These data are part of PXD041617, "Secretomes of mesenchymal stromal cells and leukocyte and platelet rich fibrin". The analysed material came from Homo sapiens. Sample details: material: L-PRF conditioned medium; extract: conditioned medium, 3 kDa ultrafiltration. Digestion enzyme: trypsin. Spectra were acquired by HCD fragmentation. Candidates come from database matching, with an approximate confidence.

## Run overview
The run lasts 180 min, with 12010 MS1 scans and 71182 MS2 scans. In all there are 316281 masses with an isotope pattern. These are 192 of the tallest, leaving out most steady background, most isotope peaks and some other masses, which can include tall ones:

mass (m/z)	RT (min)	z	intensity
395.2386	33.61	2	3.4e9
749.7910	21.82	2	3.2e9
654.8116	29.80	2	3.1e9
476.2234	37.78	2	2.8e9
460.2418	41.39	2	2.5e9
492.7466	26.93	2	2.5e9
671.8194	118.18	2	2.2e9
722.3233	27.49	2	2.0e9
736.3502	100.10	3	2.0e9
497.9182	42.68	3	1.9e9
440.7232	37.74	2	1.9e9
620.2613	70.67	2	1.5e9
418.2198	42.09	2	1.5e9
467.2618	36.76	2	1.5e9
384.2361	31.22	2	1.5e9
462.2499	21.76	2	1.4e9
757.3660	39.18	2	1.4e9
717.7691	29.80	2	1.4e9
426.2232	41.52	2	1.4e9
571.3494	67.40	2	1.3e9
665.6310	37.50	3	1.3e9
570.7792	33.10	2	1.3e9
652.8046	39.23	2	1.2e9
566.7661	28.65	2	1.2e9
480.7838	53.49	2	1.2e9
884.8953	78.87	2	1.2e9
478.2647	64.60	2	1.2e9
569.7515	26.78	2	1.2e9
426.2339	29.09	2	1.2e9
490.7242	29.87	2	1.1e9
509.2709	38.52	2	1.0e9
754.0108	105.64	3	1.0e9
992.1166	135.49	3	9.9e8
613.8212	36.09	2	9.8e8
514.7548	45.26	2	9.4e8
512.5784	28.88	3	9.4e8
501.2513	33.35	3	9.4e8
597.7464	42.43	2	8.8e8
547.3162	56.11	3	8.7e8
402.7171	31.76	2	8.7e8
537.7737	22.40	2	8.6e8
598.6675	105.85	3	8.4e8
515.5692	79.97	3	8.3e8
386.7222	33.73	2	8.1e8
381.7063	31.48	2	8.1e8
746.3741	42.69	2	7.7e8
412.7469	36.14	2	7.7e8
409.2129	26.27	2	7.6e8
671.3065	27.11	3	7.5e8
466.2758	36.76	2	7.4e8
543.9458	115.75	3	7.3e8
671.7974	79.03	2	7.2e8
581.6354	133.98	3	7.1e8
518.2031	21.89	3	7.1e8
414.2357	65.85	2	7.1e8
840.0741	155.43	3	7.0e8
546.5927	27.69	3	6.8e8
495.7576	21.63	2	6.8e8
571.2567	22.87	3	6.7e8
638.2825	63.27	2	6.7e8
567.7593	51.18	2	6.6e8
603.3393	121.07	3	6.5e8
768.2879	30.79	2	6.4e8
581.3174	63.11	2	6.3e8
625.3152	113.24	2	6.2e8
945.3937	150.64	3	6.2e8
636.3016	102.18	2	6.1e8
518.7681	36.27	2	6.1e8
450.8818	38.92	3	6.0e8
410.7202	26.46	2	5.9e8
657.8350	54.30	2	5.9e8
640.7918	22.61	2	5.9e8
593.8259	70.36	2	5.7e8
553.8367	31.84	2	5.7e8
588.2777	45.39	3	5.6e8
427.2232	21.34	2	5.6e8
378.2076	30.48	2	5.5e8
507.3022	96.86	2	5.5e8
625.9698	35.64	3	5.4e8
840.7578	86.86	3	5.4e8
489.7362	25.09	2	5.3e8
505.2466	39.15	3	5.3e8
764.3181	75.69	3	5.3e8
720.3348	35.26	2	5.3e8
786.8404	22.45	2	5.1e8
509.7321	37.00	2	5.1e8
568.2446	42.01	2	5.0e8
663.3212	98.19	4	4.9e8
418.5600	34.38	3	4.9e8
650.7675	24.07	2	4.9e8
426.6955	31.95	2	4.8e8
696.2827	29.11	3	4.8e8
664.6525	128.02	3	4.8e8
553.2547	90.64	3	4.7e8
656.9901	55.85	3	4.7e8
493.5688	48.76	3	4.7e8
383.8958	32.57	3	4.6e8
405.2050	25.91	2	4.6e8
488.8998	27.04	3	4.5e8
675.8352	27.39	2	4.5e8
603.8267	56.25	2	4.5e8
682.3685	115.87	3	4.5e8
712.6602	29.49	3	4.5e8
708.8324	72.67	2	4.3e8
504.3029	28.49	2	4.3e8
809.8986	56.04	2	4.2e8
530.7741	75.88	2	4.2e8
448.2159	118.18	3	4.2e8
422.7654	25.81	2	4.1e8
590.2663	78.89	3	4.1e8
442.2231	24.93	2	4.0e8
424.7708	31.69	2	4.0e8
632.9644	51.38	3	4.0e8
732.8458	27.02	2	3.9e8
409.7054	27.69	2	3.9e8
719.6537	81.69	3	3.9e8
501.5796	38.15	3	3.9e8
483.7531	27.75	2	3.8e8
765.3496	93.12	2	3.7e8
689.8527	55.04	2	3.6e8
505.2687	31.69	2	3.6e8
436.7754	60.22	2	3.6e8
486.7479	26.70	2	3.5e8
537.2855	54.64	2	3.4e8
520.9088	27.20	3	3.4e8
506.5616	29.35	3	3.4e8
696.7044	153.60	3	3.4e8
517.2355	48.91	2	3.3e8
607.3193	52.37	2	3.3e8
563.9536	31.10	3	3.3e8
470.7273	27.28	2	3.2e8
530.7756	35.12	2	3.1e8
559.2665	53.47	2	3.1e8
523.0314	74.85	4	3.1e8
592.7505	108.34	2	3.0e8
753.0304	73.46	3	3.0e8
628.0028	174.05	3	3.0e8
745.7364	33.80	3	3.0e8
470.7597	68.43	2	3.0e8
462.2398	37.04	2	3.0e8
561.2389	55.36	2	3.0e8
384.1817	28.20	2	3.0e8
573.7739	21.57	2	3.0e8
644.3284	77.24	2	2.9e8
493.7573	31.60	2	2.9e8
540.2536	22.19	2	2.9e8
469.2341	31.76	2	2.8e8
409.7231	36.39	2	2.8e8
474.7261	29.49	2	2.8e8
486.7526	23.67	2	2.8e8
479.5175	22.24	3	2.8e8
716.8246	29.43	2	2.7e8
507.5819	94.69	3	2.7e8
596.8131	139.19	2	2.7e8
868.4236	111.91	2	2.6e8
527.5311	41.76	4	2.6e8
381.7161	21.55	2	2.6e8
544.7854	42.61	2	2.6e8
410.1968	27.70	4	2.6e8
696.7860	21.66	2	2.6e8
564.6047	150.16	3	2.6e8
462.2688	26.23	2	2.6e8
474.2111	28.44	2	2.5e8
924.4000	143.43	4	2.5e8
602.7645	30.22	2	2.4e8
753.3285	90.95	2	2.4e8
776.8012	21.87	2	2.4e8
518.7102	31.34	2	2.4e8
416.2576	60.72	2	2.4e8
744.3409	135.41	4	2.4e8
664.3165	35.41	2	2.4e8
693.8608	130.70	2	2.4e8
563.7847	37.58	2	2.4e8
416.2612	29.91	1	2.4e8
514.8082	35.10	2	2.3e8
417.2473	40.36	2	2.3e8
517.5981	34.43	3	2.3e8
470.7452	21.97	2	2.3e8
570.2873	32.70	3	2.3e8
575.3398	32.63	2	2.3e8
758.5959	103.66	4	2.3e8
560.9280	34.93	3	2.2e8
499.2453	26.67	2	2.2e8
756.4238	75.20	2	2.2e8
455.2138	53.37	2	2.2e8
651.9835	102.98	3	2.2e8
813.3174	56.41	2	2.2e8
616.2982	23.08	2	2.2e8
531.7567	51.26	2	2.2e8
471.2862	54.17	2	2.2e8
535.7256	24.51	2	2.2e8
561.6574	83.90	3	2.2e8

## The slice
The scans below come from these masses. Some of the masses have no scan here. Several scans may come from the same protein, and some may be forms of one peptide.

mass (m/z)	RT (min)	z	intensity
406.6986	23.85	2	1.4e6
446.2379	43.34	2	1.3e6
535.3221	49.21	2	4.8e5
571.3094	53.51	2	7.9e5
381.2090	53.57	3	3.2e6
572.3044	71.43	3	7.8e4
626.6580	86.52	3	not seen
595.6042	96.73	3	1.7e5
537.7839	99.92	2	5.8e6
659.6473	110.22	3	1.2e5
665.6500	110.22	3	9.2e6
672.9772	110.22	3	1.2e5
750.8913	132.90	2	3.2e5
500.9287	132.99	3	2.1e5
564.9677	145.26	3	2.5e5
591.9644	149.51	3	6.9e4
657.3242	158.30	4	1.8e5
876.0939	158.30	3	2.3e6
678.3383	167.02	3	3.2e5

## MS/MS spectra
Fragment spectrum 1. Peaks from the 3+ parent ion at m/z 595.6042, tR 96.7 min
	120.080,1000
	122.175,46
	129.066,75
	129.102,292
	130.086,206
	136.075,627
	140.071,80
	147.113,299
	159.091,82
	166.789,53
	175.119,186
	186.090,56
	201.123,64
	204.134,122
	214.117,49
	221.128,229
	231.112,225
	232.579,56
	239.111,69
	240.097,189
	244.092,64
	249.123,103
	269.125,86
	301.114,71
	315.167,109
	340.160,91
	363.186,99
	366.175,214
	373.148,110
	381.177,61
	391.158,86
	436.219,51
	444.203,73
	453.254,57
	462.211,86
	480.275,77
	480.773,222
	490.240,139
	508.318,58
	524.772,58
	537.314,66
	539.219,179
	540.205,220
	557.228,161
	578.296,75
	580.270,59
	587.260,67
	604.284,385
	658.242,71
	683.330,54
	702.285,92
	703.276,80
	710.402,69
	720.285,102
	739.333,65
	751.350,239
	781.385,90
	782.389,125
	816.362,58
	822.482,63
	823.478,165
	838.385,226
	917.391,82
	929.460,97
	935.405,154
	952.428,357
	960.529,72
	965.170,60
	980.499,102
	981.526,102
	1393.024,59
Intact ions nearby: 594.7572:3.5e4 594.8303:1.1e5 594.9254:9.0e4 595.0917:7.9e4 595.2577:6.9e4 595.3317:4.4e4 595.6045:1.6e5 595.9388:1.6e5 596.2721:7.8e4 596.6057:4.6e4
Matched peaks:
175.119,y1
490.240,y3
604.284,y4
751.350,y5
838.385,y6
952.428,y7
557.228,b5
587.260,y4-17
935.405,y7-17
239.111,b2-18
240.097,b2-17
539.219,b5-18
540.205,b5-17
702.285,b6-18
301.114,int AND
315.167,int LNS
120.080,imm(F)
136.075,imm(Y)
159.091,imm(W)
Peptide: QQANDYLNSFNWER
Posterior probability: 99%

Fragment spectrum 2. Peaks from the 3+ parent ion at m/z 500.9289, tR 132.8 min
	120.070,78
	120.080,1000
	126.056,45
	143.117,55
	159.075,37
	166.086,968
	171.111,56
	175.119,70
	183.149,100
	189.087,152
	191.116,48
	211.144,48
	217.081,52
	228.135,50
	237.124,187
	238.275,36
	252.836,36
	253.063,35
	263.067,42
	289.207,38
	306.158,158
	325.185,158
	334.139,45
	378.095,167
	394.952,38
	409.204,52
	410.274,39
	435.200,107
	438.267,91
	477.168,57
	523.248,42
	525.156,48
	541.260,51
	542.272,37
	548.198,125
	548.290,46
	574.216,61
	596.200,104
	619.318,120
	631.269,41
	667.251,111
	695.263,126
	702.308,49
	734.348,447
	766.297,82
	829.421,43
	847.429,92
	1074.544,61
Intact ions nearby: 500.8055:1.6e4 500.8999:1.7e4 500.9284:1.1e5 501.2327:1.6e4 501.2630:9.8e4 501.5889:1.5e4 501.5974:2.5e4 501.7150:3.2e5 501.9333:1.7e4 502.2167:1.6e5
Matched peaks:
175.119,y1
306.158,y2
435.200,y3
548.290,y4
619.318,y5
734.348,y6
847.429,y7
1074.544,y9
217.081,b2
541.260,b5
829.421,y7-18
409.204,b4-18
523.248,b5-18
189.087,a2
325.185,int PIN
438.267,int PINI
Peptide: SEPINIIDALEMR
Posterior probability: 99%

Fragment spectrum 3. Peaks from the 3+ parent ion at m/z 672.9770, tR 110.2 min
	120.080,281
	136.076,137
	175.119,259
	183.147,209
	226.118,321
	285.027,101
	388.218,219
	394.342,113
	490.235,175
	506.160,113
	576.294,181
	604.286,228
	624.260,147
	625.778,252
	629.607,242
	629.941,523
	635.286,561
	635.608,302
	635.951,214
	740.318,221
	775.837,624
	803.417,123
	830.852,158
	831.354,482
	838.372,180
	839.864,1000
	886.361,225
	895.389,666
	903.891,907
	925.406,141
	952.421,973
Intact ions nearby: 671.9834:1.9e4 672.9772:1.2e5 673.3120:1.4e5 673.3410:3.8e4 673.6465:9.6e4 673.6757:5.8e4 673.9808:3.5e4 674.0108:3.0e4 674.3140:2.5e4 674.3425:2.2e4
Relative to scan 1, this peptide measures about 232.12 Da heavier. Recurring here: scan 1's y1, y3, y4 and y6.
Matched peaks:
175.119,y1
490.235,y3
604.286,y4
838.372,y6
740.318,y11(2+)
775.837,y12(2+)
839.864,y13(2+)
903.891,y14(2+)
635.286,y15(3+)
952.421,b8
830.852,y13-18(2+)
831.354,y13-17(2+)
895.389,y14-17(2+)
183.147,a2
226.118,int PQ
120.080,imm(F)
136.076,imm(Y)
Peptide: LPQQANDYLNSFNWER + a sodium ion in place of a proton (+21.982 Da) (site open)
Posterior probability: 90%

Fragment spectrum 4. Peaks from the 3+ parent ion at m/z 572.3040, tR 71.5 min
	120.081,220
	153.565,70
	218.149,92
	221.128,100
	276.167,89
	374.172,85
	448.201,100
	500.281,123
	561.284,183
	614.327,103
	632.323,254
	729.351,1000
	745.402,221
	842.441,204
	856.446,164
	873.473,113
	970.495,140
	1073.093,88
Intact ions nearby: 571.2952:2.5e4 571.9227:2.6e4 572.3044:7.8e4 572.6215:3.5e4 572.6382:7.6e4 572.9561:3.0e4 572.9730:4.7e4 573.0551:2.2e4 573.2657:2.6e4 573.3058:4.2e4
Matched peaks:
218.149,y2
448.201,y4
561.284,y5
632.323,y6
745.402,y7
873.473,y8
500.281,b4
614.327,b5
729.351,b6
842.441,b7
970.495,b8
856.446,y8-17
Peptide: RITENDIQIALDDAK
Posterior probability: 99%

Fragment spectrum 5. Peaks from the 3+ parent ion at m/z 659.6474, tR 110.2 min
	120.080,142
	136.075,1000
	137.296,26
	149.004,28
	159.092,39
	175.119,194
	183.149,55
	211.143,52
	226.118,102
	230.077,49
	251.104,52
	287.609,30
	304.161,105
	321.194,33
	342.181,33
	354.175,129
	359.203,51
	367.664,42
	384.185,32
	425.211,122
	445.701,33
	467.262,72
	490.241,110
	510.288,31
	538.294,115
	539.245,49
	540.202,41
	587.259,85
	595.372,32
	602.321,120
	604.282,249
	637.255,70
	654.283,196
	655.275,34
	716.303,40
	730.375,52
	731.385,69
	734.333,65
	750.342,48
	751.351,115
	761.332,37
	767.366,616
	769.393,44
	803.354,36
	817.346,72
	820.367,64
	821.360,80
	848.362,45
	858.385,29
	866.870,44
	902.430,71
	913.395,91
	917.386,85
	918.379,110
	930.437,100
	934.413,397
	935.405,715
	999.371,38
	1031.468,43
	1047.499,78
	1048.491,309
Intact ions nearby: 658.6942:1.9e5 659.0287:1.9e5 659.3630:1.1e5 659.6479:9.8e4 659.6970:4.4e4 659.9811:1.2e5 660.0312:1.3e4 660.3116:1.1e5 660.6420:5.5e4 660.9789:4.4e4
Compared with scan 3, this peptide measures about 39.99 Da lighter. The peaks in common include scan 3's y1, y3 and y4.
Matched peaks:
175.119,y1
304.161,y2
490.241,y3
604.282,y4
751.351,y5
820.367,y6
934.413,y7
1047.499,y8
211.143,b2
467.262,b4
538.294,b5
767.366,b7
930.437,b8
587.259,y4-17
367.664,y5-17(2+)
803.354,y6-17
917.386,y7-17
321.194,b3-18
750.342,b7-17
913.395,b8-17
183.149,a2
902.430,a8
226.118,int PQ
230.077,int ND
354.175,int PQQ
425.211,int PQQA
654.283,int PQQAND
120.080,imm(F)
136.075,imm(Y)
159.092,imm(W)
Peptide: LPQQANDYLNS(-18.01)FNWER
Posterior probability: 90%

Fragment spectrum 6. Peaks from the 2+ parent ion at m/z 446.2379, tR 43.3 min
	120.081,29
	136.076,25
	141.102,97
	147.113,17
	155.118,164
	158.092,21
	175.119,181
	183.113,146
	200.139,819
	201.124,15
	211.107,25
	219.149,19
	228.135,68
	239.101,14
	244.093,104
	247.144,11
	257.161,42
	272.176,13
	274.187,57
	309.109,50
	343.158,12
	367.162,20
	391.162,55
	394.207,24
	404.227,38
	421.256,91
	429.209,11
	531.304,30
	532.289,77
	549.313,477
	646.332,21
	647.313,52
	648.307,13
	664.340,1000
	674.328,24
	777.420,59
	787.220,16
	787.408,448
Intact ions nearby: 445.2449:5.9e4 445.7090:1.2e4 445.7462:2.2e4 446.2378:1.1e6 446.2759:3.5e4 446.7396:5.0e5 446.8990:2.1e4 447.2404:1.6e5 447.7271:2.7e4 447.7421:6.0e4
Matched peaks:
175.119,y1
274.187,y2
421.256,y3
549.313,y4
664.340,y5
777.420,y6
228.135,b2
343.158,b3
158.092,y1-17
257.161,y2-17
404.227,y3-17
531.304,y4-18
532.289,y4-17
646.332,y5-18
647.313,y5-17
211.107,b2-17
200.139,a2
219.149,int FV-28
244.093,int DQ
247.144,int FV
391.162,int DQF
120.081,imm(F)
Peptide: NIDQFVR
Posterior probability: 99%

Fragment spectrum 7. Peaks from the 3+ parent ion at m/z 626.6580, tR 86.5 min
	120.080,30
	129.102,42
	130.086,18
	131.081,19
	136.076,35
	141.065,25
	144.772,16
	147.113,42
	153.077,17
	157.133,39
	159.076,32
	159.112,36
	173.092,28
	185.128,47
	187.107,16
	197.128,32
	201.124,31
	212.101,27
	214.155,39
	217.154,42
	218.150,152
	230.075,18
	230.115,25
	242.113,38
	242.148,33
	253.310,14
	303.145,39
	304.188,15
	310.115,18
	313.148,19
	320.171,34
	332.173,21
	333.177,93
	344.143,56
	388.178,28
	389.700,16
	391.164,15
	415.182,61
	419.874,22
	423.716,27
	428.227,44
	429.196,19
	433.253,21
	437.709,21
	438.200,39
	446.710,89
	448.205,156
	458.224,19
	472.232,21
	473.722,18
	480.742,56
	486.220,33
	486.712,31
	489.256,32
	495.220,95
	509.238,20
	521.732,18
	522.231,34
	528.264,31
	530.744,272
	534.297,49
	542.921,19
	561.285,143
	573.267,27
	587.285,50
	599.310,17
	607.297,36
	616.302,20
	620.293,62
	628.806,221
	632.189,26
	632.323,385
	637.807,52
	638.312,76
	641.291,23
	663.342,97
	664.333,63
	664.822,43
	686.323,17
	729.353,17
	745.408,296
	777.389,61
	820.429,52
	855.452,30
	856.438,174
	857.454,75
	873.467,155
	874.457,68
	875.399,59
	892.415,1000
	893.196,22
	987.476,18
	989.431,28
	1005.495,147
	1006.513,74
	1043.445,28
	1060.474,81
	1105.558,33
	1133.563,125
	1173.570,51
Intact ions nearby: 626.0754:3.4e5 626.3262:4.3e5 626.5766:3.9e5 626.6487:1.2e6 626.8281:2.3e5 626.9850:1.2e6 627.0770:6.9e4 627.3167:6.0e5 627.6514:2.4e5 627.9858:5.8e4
Against scan 4, this peptide measures about 163.06 Da heavier. The peaks in common include scan 4's y2, y4, y5, y6, y7 and y8. Shifted by that mass: scan 4's b4 to 663.342 (b5 here), b5 to 777.389 (b6 here), b6 to 892.415 (b7 here), b7 to 1005.495 (b8 here), b8 to 1133.563 (b9 here).
Matched peaks:
147.113,y1
218.150,y2
333.177,y3
448.205,y4
561.285,y5
632.323,y6
745.408,y7
873.467,y8
320.171,b2
433.253,b3
534.297,b4
663.342,b5
332.173,b5(2+)
777.389,b6
892.415,b7
446.710,b7(2+)
1005.495,b8
1133.563,b9
129.102,y1-18
130.086,y1-17
201.124,y2-17
855.452,y8-18
856.438,y8-17
428.227,y8-18(2+)
599.310,y11-18(2+)
664.333,y12-17(2+)
303.145,b2-17
875.399,b7-17
437.709,b7-18(2+)
438.200,b7-17(2+)
987.476,b8-18
1105.558,a9
157.133,int IA-28
185.128,int IA
214.155,int IQ-28
230.075,int ND
242.148,int IQ
344.143,int LDD
415.182,int ALDD
458.224,int ITEN
136.076,imm(Y)
Peptide: YRITENDIQIALDDAK
Posterior probability: 99%

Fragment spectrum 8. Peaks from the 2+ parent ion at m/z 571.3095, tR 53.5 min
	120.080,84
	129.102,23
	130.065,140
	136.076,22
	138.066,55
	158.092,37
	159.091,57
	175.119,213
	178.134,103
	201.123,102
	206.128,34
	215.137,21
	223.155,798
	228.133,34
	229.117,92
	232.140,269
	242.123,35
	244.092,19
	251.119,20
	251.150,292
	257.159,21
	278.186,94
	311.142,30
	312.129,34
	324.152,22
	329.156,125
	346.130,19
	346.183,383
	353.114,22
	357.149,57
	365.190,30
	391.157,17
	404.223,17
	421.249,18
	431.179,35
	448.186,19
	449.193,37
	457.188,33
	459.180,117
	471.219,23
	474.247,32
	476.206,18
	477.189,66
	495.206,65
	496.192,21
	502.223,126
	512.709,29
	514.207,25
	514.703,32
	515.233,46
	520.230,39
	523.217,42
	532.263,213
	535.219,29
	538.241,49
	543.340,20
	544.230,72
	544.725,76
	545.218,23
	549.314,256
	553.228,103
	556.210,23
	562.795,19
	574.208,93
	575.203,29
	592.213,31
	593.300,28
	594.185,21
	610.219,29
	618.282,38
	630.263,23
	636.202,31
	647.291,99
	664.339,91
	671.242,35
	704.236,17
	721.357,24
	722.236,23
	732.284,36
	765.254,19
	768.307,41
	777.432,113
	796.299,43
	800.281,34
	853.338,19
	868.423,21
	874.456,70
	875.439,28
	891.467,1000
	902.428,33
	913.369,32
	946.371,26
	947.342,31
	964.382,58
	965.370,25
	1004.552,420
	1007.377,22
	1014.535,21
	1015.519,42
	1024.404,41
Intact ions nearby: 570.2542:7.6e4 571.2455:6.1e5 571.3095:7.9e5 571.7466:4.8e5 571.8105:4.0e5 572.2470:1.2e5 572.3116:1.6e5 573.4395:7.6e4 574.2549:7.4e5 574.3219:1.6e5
Against scan 6, this peptide measures about 250.14 Da heavier. The peaks in common include scan 6's y1, y3, y4, y5 and y6. Moved by the same mass: that scan's b3 to 593.300 (b5 here).
Matched peaks:
175.119,y1
421.249,y3
549.314,y4
664.339,y5
777.432,y6
891.467,y7
1004.552,y8
251.150,b2
365.190,b3
593.300,b5
721.357,b6
868.423,b7
158.092,y1-17
257.159,y2-17
404.223,y3-17
874.456,y7-17
223.155,a2
562.795,prec-17(2+)
201.123,int ID-28
228.133,int IN
229.117,int ID
244.092,int DQ
391.157,int DQF
471.219,int NIDQ
120.080,imm(F)
Peptide: HINIDQFVR
Posterior probability: 99%

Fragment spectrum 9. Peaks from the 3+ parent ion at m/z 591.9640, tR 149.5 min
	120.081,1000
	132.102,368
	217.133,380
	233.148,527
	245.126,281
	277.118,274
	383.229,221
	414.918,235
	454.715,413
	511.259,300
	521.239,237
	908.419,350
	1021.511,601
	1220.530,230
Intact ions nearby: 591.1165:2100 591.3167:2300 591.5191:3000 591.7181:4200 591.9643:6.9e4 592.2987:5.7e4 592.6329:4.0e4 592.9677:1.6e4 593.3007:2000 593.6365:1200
Matched peaks:
132.102,y1
233.148,y2
908.419,b8
454.715,b8(2+)
1021.511,b9
511.259,b9(2+)
277.118,int FE
521.239,int PFFE
120.081,imm(F)
Peptide: NQDVHSINLPFFETL
Posterior probability: 85%
Alternatives: anything else 15%

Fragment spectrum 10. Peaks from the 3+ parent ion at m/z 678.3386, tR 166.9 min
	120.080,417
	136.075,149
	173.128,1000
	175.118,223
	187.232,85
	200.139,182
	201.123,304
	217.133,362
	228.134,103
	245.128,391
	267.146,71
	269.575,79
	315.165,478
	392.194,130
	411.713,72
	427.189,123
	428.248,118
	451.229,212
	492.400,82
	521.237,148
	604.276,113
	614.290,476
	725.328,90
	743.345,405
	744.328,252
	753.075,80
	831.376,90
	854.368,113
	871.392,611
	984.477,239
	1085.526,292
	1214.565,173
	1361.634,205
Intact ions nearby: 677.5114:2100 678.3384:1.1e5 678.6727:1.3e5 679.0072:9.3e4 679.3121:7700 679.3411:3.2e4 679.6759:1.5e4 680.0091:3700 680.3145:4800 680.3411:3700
Matched peaks:
175.118,y1
451.229,y3
614.290,y4
871.392,y6
984.477,y7
1085.526,y8
1214.565,y9
1361.634,y10
201.123,b2
315.165,b3
428.248,b4
725.328,y5-18
854.368,y6-17
173.128,a2
200.139,int IN-28
217.133,int PF-28
228.134,int IN
245.128,int PF
392.194,int PFF
521.237,int PFFE
120.080,imm(F)
136.075,imm(Y)
Peptide: SINLPFFETLQEYFER
Posterior probability: 99%

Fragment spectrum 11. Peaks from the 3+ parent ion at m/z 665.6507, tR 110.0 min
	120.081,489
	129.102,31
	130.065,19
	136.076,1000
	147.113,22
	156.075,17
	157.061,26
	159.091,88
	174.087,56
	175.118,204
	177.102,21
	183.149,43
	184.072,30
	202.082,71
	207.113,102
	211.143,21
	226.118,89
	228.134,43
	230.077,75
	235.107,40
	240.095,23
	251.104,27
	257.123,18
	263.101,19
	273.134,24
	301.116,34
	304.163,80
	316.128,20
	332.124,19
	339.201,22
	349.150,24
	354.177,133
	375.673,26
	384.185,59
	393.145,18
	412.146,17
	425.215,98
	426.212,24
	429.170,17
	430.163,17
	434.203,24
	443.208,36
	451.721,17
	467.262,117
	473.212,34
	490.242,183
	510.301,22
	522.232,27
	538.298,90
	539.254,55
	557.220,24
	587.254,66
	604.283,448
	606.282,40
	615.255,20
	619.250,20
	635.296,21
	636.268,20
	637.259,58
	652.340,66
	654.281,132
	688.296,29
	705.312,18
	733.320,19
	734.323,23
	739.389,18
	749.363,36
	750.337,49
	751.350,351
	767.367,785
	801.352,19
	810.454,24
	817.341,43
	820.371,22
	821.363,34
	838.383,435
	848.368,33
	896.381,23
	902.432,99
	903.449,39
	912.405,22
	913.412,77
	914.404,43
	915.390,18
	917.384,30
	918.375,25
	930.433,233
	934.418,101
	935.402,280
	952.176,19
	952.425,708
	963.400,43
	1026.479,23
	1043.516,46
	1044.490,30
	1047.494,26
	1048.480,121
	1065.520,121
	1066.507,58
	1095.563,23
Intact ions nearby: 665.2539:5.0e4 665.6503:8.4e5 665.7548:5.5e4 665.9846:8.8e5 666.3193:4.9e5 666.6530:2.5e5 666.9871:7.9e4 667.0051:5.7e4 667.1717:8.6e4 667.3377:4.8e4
Relative to scan 5, this peptide measures about 18.01 Da heavier. Recurring here: scan 5's b5, b7, b8, y1, y2, y3, y4 and y5. Moved by the same mass: scan 5's y6 to 838.383, y7 to 952.425, y8 to 1065.520.
Matched peaks:
175.118,y1
304.163,y2
490.242,y3
604.283,y4
751.350,y5
838.383,y6
952.425,y7
1065.520,y8
211.143,b2
339.201,b3
467.262,b4
538.298,b5
652.340,b6
767.367,b7
930.433,b8
1043.516,b9
473.212,y3-17
587.254,y4-17
734.323,y5-17
820.371,y6-18
821.363,y6-17
934.418,y7-18
935.402,y7-17
1047.494,y8-18
1048.480,y8-17
606.282,y9-17(2+)
749.363,b7-18
750.337,b7-17
913.412,b8-17
1026.479,b9-17
183.149,a2
510.301,a5
902.432,a8
174.087,int NS-28
184.072,int NS-18
202.082,int NS
207.113,int SF-28
226.118,int PQ
228.134,int LN
230.077,int ND
235.107,int SF
257.123,int QQ
301.116,int AND
316.128,int WE
349.150,int NSF
354.177,int PQQ
425.215,int PQQA
429.170,int QAND
539.254,int PQQAN
654.281,int PQQAND
120.081,imm(F)
136.076,imm(Y)
159.091,imm(W)
Peptide: LPQQANDYLNSFNWER
Posterior probability: 99%

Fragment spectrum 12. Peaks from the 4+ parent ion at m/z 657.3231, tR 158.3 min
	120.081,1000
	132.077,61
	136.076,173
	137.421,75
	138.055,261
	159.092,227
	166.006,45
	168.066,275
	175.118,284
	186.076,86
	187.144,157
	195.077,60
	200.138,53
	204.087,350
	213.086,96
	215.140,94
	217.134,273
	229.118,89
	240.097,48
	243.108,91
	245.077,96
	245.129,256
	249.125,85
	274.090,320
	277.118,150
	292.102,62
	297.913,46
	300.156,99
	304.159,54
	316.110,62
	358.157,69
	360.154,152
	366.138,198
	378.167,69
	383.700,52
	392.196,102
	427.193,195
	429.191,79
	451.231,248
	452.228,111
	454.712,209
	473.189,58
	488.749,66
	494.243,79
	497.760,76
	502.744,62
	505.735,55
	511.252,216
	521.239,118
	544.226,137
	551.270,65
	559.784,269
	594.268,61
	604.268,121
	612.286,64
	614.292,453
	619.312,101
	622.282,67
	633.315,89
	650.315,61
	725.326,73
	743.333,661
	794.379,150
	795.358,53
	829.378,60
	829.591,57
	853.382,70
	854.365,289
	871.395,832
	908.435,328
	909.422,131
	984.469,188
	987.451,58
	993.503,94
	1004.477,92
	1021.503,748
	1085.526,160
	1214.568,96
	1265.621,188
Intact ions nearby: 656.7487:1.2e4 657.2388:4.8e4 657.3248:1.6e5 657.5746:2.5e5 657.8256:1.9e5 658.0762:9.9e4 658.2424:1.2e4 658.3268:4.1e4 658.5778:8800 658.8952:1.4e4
Against scan 10, the neutral mass is about 593.27 Da heavier. The peaks in common include that scan's y1, y3, y4, y6, y7, y8 and y9. Shifted by that mass: that scan's b2 to 794.379 (b7 here), b3 to 908.435 (b8 here), b4 to 1021.503 (b9 here).
Matched peaks:
175.118,y1
304.159,y2
451.231,y3
614.292,y4
743.333,y5
871.395,y6
984.469,y7
1085.526,y8
1214.568,y9
243.108,b2
594.268,b5
794.379,b7
908.435,b8
454.712,b8(2+)
1021.503,b9
511.252,b9(2+)
559.784,b10(2+)
1265.621,b11
633.315,b11(2+)
725.326,y5-18
853.382,y6-18
854.365,y6-17
427.193,y6-18(2+)
1004.477,b9-17
502.744,b9-17(2+)
551.270,b10-17(2+)
993.503,a9
187.144,int TL-28
215.140,int TL
217.134,int PF-28
245.129,int PF
277.118,int FE
360.154,int FET-18
378.167,int FET
392.196,int PFF
452.228,int HSIN
521.239,int PFFE
622.282,int PFFET
120.081,imm(F)
136.076,imm(Y)
Peptide: NQDVHSINLPFFETLQEYFER
Posterior probability: 99%

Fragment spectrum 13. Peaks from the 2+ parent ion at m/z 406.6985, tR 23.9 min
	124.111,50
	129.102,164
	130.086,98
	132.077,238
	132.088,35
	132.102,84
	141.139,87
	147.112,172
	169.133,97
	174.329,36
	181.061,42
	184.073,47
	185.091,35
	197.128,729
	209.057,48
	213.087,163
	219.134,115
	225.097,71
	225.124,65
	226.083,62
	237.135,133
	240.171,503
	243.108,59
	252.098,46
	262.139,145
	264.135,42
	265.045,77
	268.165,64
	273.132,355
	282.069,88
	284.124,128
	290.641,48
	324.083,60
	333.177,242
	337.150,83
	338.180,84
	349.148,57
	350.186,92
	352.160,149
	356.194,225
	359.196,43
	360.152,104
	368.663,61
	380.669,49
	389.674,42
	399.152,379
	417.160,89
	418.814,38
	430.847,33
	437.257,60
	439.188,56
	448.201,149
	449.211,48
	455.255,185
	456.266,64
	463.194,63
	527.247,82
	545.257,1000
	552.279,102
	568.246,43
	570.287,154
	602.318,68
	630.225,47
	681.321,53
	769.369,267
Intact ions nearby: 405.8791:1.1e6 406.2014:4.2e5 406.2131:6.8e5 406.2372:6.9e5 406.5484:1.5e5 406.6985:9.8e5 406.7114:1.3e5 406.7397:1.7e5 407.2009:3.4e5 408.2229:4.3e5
Matched peaks:
132.102,y1
219.134,y2
356.194,y3
570.287,y5
243.108,b2
338.180,y3-18
552.279,y5-18
681.321,y6-17
225.097,b2-18
226.083,b2-17
439.188,b4-18
Peptide: NQDVHSI
Posterior probability: 98%

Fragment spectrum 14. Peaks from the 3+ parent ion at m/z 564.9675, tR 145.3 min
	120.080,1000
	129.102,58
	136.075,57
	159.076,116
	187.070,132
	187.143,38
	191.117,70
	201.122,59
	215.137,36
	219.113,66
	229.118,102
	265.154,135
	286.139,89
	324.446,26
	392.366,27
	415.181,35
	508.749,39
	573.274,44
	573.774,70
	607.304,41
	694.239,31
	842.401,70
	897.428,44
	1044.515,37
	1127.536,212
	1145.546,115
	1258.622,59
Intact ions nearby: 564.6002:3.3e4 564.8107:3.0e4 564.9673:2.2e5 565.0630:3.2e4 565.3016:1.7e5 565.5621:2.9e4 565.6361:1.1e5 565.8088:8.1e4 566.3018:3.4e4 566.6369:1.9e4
Matched peaks:
265.154,y2
187.070,b2
286.139,b3
415.181,b4
897.428,b8
1145.546,b10
573.274,b10(2+)
1258.622,b11
1127.536,b10-18
159.076,a2
187.143,int TI-28
191.117,int AF-28
201.122,int VE-28
215.137,int TI
219.113,int AF
229.118,int VE
120.080,imm(F)
Peptide: DAVEKPQEFTIVAFV
Posterior probability: 99%

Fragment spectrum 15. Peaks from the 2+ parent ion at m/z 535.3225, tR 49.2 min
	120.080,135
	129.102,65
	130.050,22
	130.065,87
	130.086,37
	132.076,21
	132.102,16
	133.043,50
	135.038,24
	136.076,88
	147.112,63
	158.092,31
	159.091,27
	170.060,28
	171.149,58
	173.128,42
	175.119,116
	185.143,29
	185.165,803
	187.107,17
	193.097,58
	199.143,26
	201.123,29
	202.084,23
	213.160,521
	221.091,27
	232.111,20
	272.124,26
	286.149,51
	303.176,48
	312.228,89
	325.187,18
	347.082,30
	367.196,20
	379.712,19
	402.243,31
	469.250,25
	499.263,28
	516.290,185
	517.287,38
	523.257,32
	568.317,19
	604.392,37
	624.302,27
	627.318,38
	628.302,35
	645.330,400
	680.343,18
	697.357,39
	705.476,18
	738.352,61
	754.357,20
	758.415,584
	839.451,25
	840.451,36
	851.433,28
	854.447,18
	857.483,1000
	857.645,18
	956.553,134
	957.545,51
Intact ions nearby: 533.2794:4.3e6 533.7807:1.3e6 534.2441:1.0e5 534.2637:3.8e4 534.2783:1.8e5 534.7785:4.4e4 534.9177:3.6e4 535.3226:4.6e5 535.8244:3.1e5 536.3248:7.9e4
Matched peaks:
175.119,y1
303.176,y2
402.243,y3
516.290,y4
645.330,y5
758.415,y6
379.712,y6(2+)
857.483,y7
956.553,y8
213.160,b2
312.228,b3
158.092,y1-17
286.149,y2-17
499.263,y4-17
627.318,y5-18
628.302,y5-17
840.451,y7-17
185.165,a2
171.149,int VV-28
199.143,int VV
Peptide: IVVLENVQR
Posterior probability: 99%

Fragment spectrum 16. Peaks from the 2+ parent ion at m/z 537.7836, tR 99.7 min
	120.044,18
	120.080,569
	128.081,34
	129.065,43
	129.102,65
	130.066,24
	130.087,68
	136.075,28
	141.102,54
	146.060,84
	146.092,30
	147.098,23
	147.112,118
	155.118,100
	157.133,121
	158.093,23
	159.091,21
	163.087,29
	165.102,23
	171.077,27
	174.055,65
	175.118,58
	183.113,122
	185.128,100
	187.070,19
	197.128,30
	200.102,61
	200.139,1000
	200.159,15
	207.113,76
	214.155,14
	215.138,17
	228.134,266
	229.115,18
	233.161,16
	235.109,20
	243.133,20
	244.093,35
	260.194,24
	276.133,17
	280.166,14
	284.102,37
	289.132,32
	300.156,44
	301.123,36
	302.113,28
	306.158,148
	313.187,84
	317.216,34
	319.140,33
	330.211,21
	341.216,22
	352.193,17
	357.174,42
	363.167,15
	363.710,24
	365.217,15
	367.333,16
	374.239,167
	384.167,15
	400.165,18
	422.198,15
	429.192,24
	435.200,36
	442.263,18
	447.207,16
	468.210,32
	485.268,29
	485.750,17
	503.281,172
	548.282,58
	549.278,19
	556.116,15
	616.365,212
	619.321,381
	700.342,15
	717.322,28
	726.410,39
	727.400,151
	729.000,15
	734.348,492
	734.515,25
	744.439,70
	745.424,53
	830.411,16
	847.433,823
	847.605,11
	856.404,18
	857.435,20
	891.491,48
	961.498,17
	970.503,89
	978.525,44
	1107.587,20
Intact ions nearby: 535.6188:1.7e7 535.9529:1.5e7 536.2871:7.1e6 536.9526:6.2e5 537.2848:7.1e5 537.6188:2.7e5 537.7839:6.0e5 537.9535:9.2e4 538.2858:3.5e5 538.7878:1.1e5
Relative to scan 2, this peptide measures about 426.21 Da lighter. Shared peaks include that scan's y1, y2, y3, y4, y5, y6 and y7.
Matched peaks:
175.118,y1
306.158,y2
435.200,y3
548.282,y4
619.321,y5
734.348,y6
847.433,y7
228.134,b2
341.216,b3
158.093,y1-17
289.132,y2-17
717.322,y6-17
830.411,y7-17
200.139,a2
157.133,int AL-28
185.128,int AL
187.070,int DA
215.138,int LE-28
229.115,int ID
243.133,int LE
300.156,int IDA
Peptide: NIIDALEMR
Posterior probability: 99%

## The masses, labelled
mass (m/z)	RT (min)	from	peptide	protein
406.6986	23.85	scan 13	NQDVHSI	APOB
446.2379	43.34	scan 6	NIDQFVR	APOB
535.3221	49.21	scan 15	IVVLENVQR	APOB
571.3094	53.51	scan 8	HINIDQFVR	APOB
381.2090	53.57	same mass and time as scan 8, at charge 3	HINIDQFVR	APOB
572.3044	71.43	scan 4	RITENDIQIALDDAK	APOB
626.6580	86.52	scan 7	YRITENDIQIALDDAK	APOB
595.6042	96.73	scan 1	QQANDYLNSFNWER	APOB
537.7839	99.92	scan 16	NIIDALEMR	APOB
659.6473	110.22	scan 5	LPQQANDYLNS(-18.01)FNWER	APOB
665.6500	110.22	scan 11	LPQQANDYLNSFNWER	APOB
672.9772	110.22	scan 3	LPQQANDYLNSFNWER with a sodium ion in place of a proton (+21.982 Da); the site is not settled	APOB
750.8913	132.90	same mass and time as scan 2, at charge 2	SEPINIIDALEMR	APOB
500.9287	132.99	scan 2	SEPINIIDALEMR	APOB
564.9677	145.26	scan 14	DAVEKPQEFTIVAFV	APOB
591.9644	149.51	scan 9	NQDVHSINLPFFETL	APOB
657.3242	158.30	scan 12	NQDVHSINLPFFETLQEYFER	APOB
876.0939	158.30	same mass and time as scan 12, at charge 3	NQDVHSINLPFFETLQEYFER	APOB
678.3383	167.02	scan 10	SINLPFFETLQEYFER	APOB

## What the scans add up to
- Scans 1, 2, 3, 4, 5, 6, 7, 8, 9, 10, 11, 12, 13, 14, 15 and 16: 14 peptides of Apolipoprotein B-100 (APOB, P04114). These scans cover residues 2031-2058, 2063-2083, 2089-2097, 2101-2109, 2118-2133 and 2149-2164 of its 4563 residues.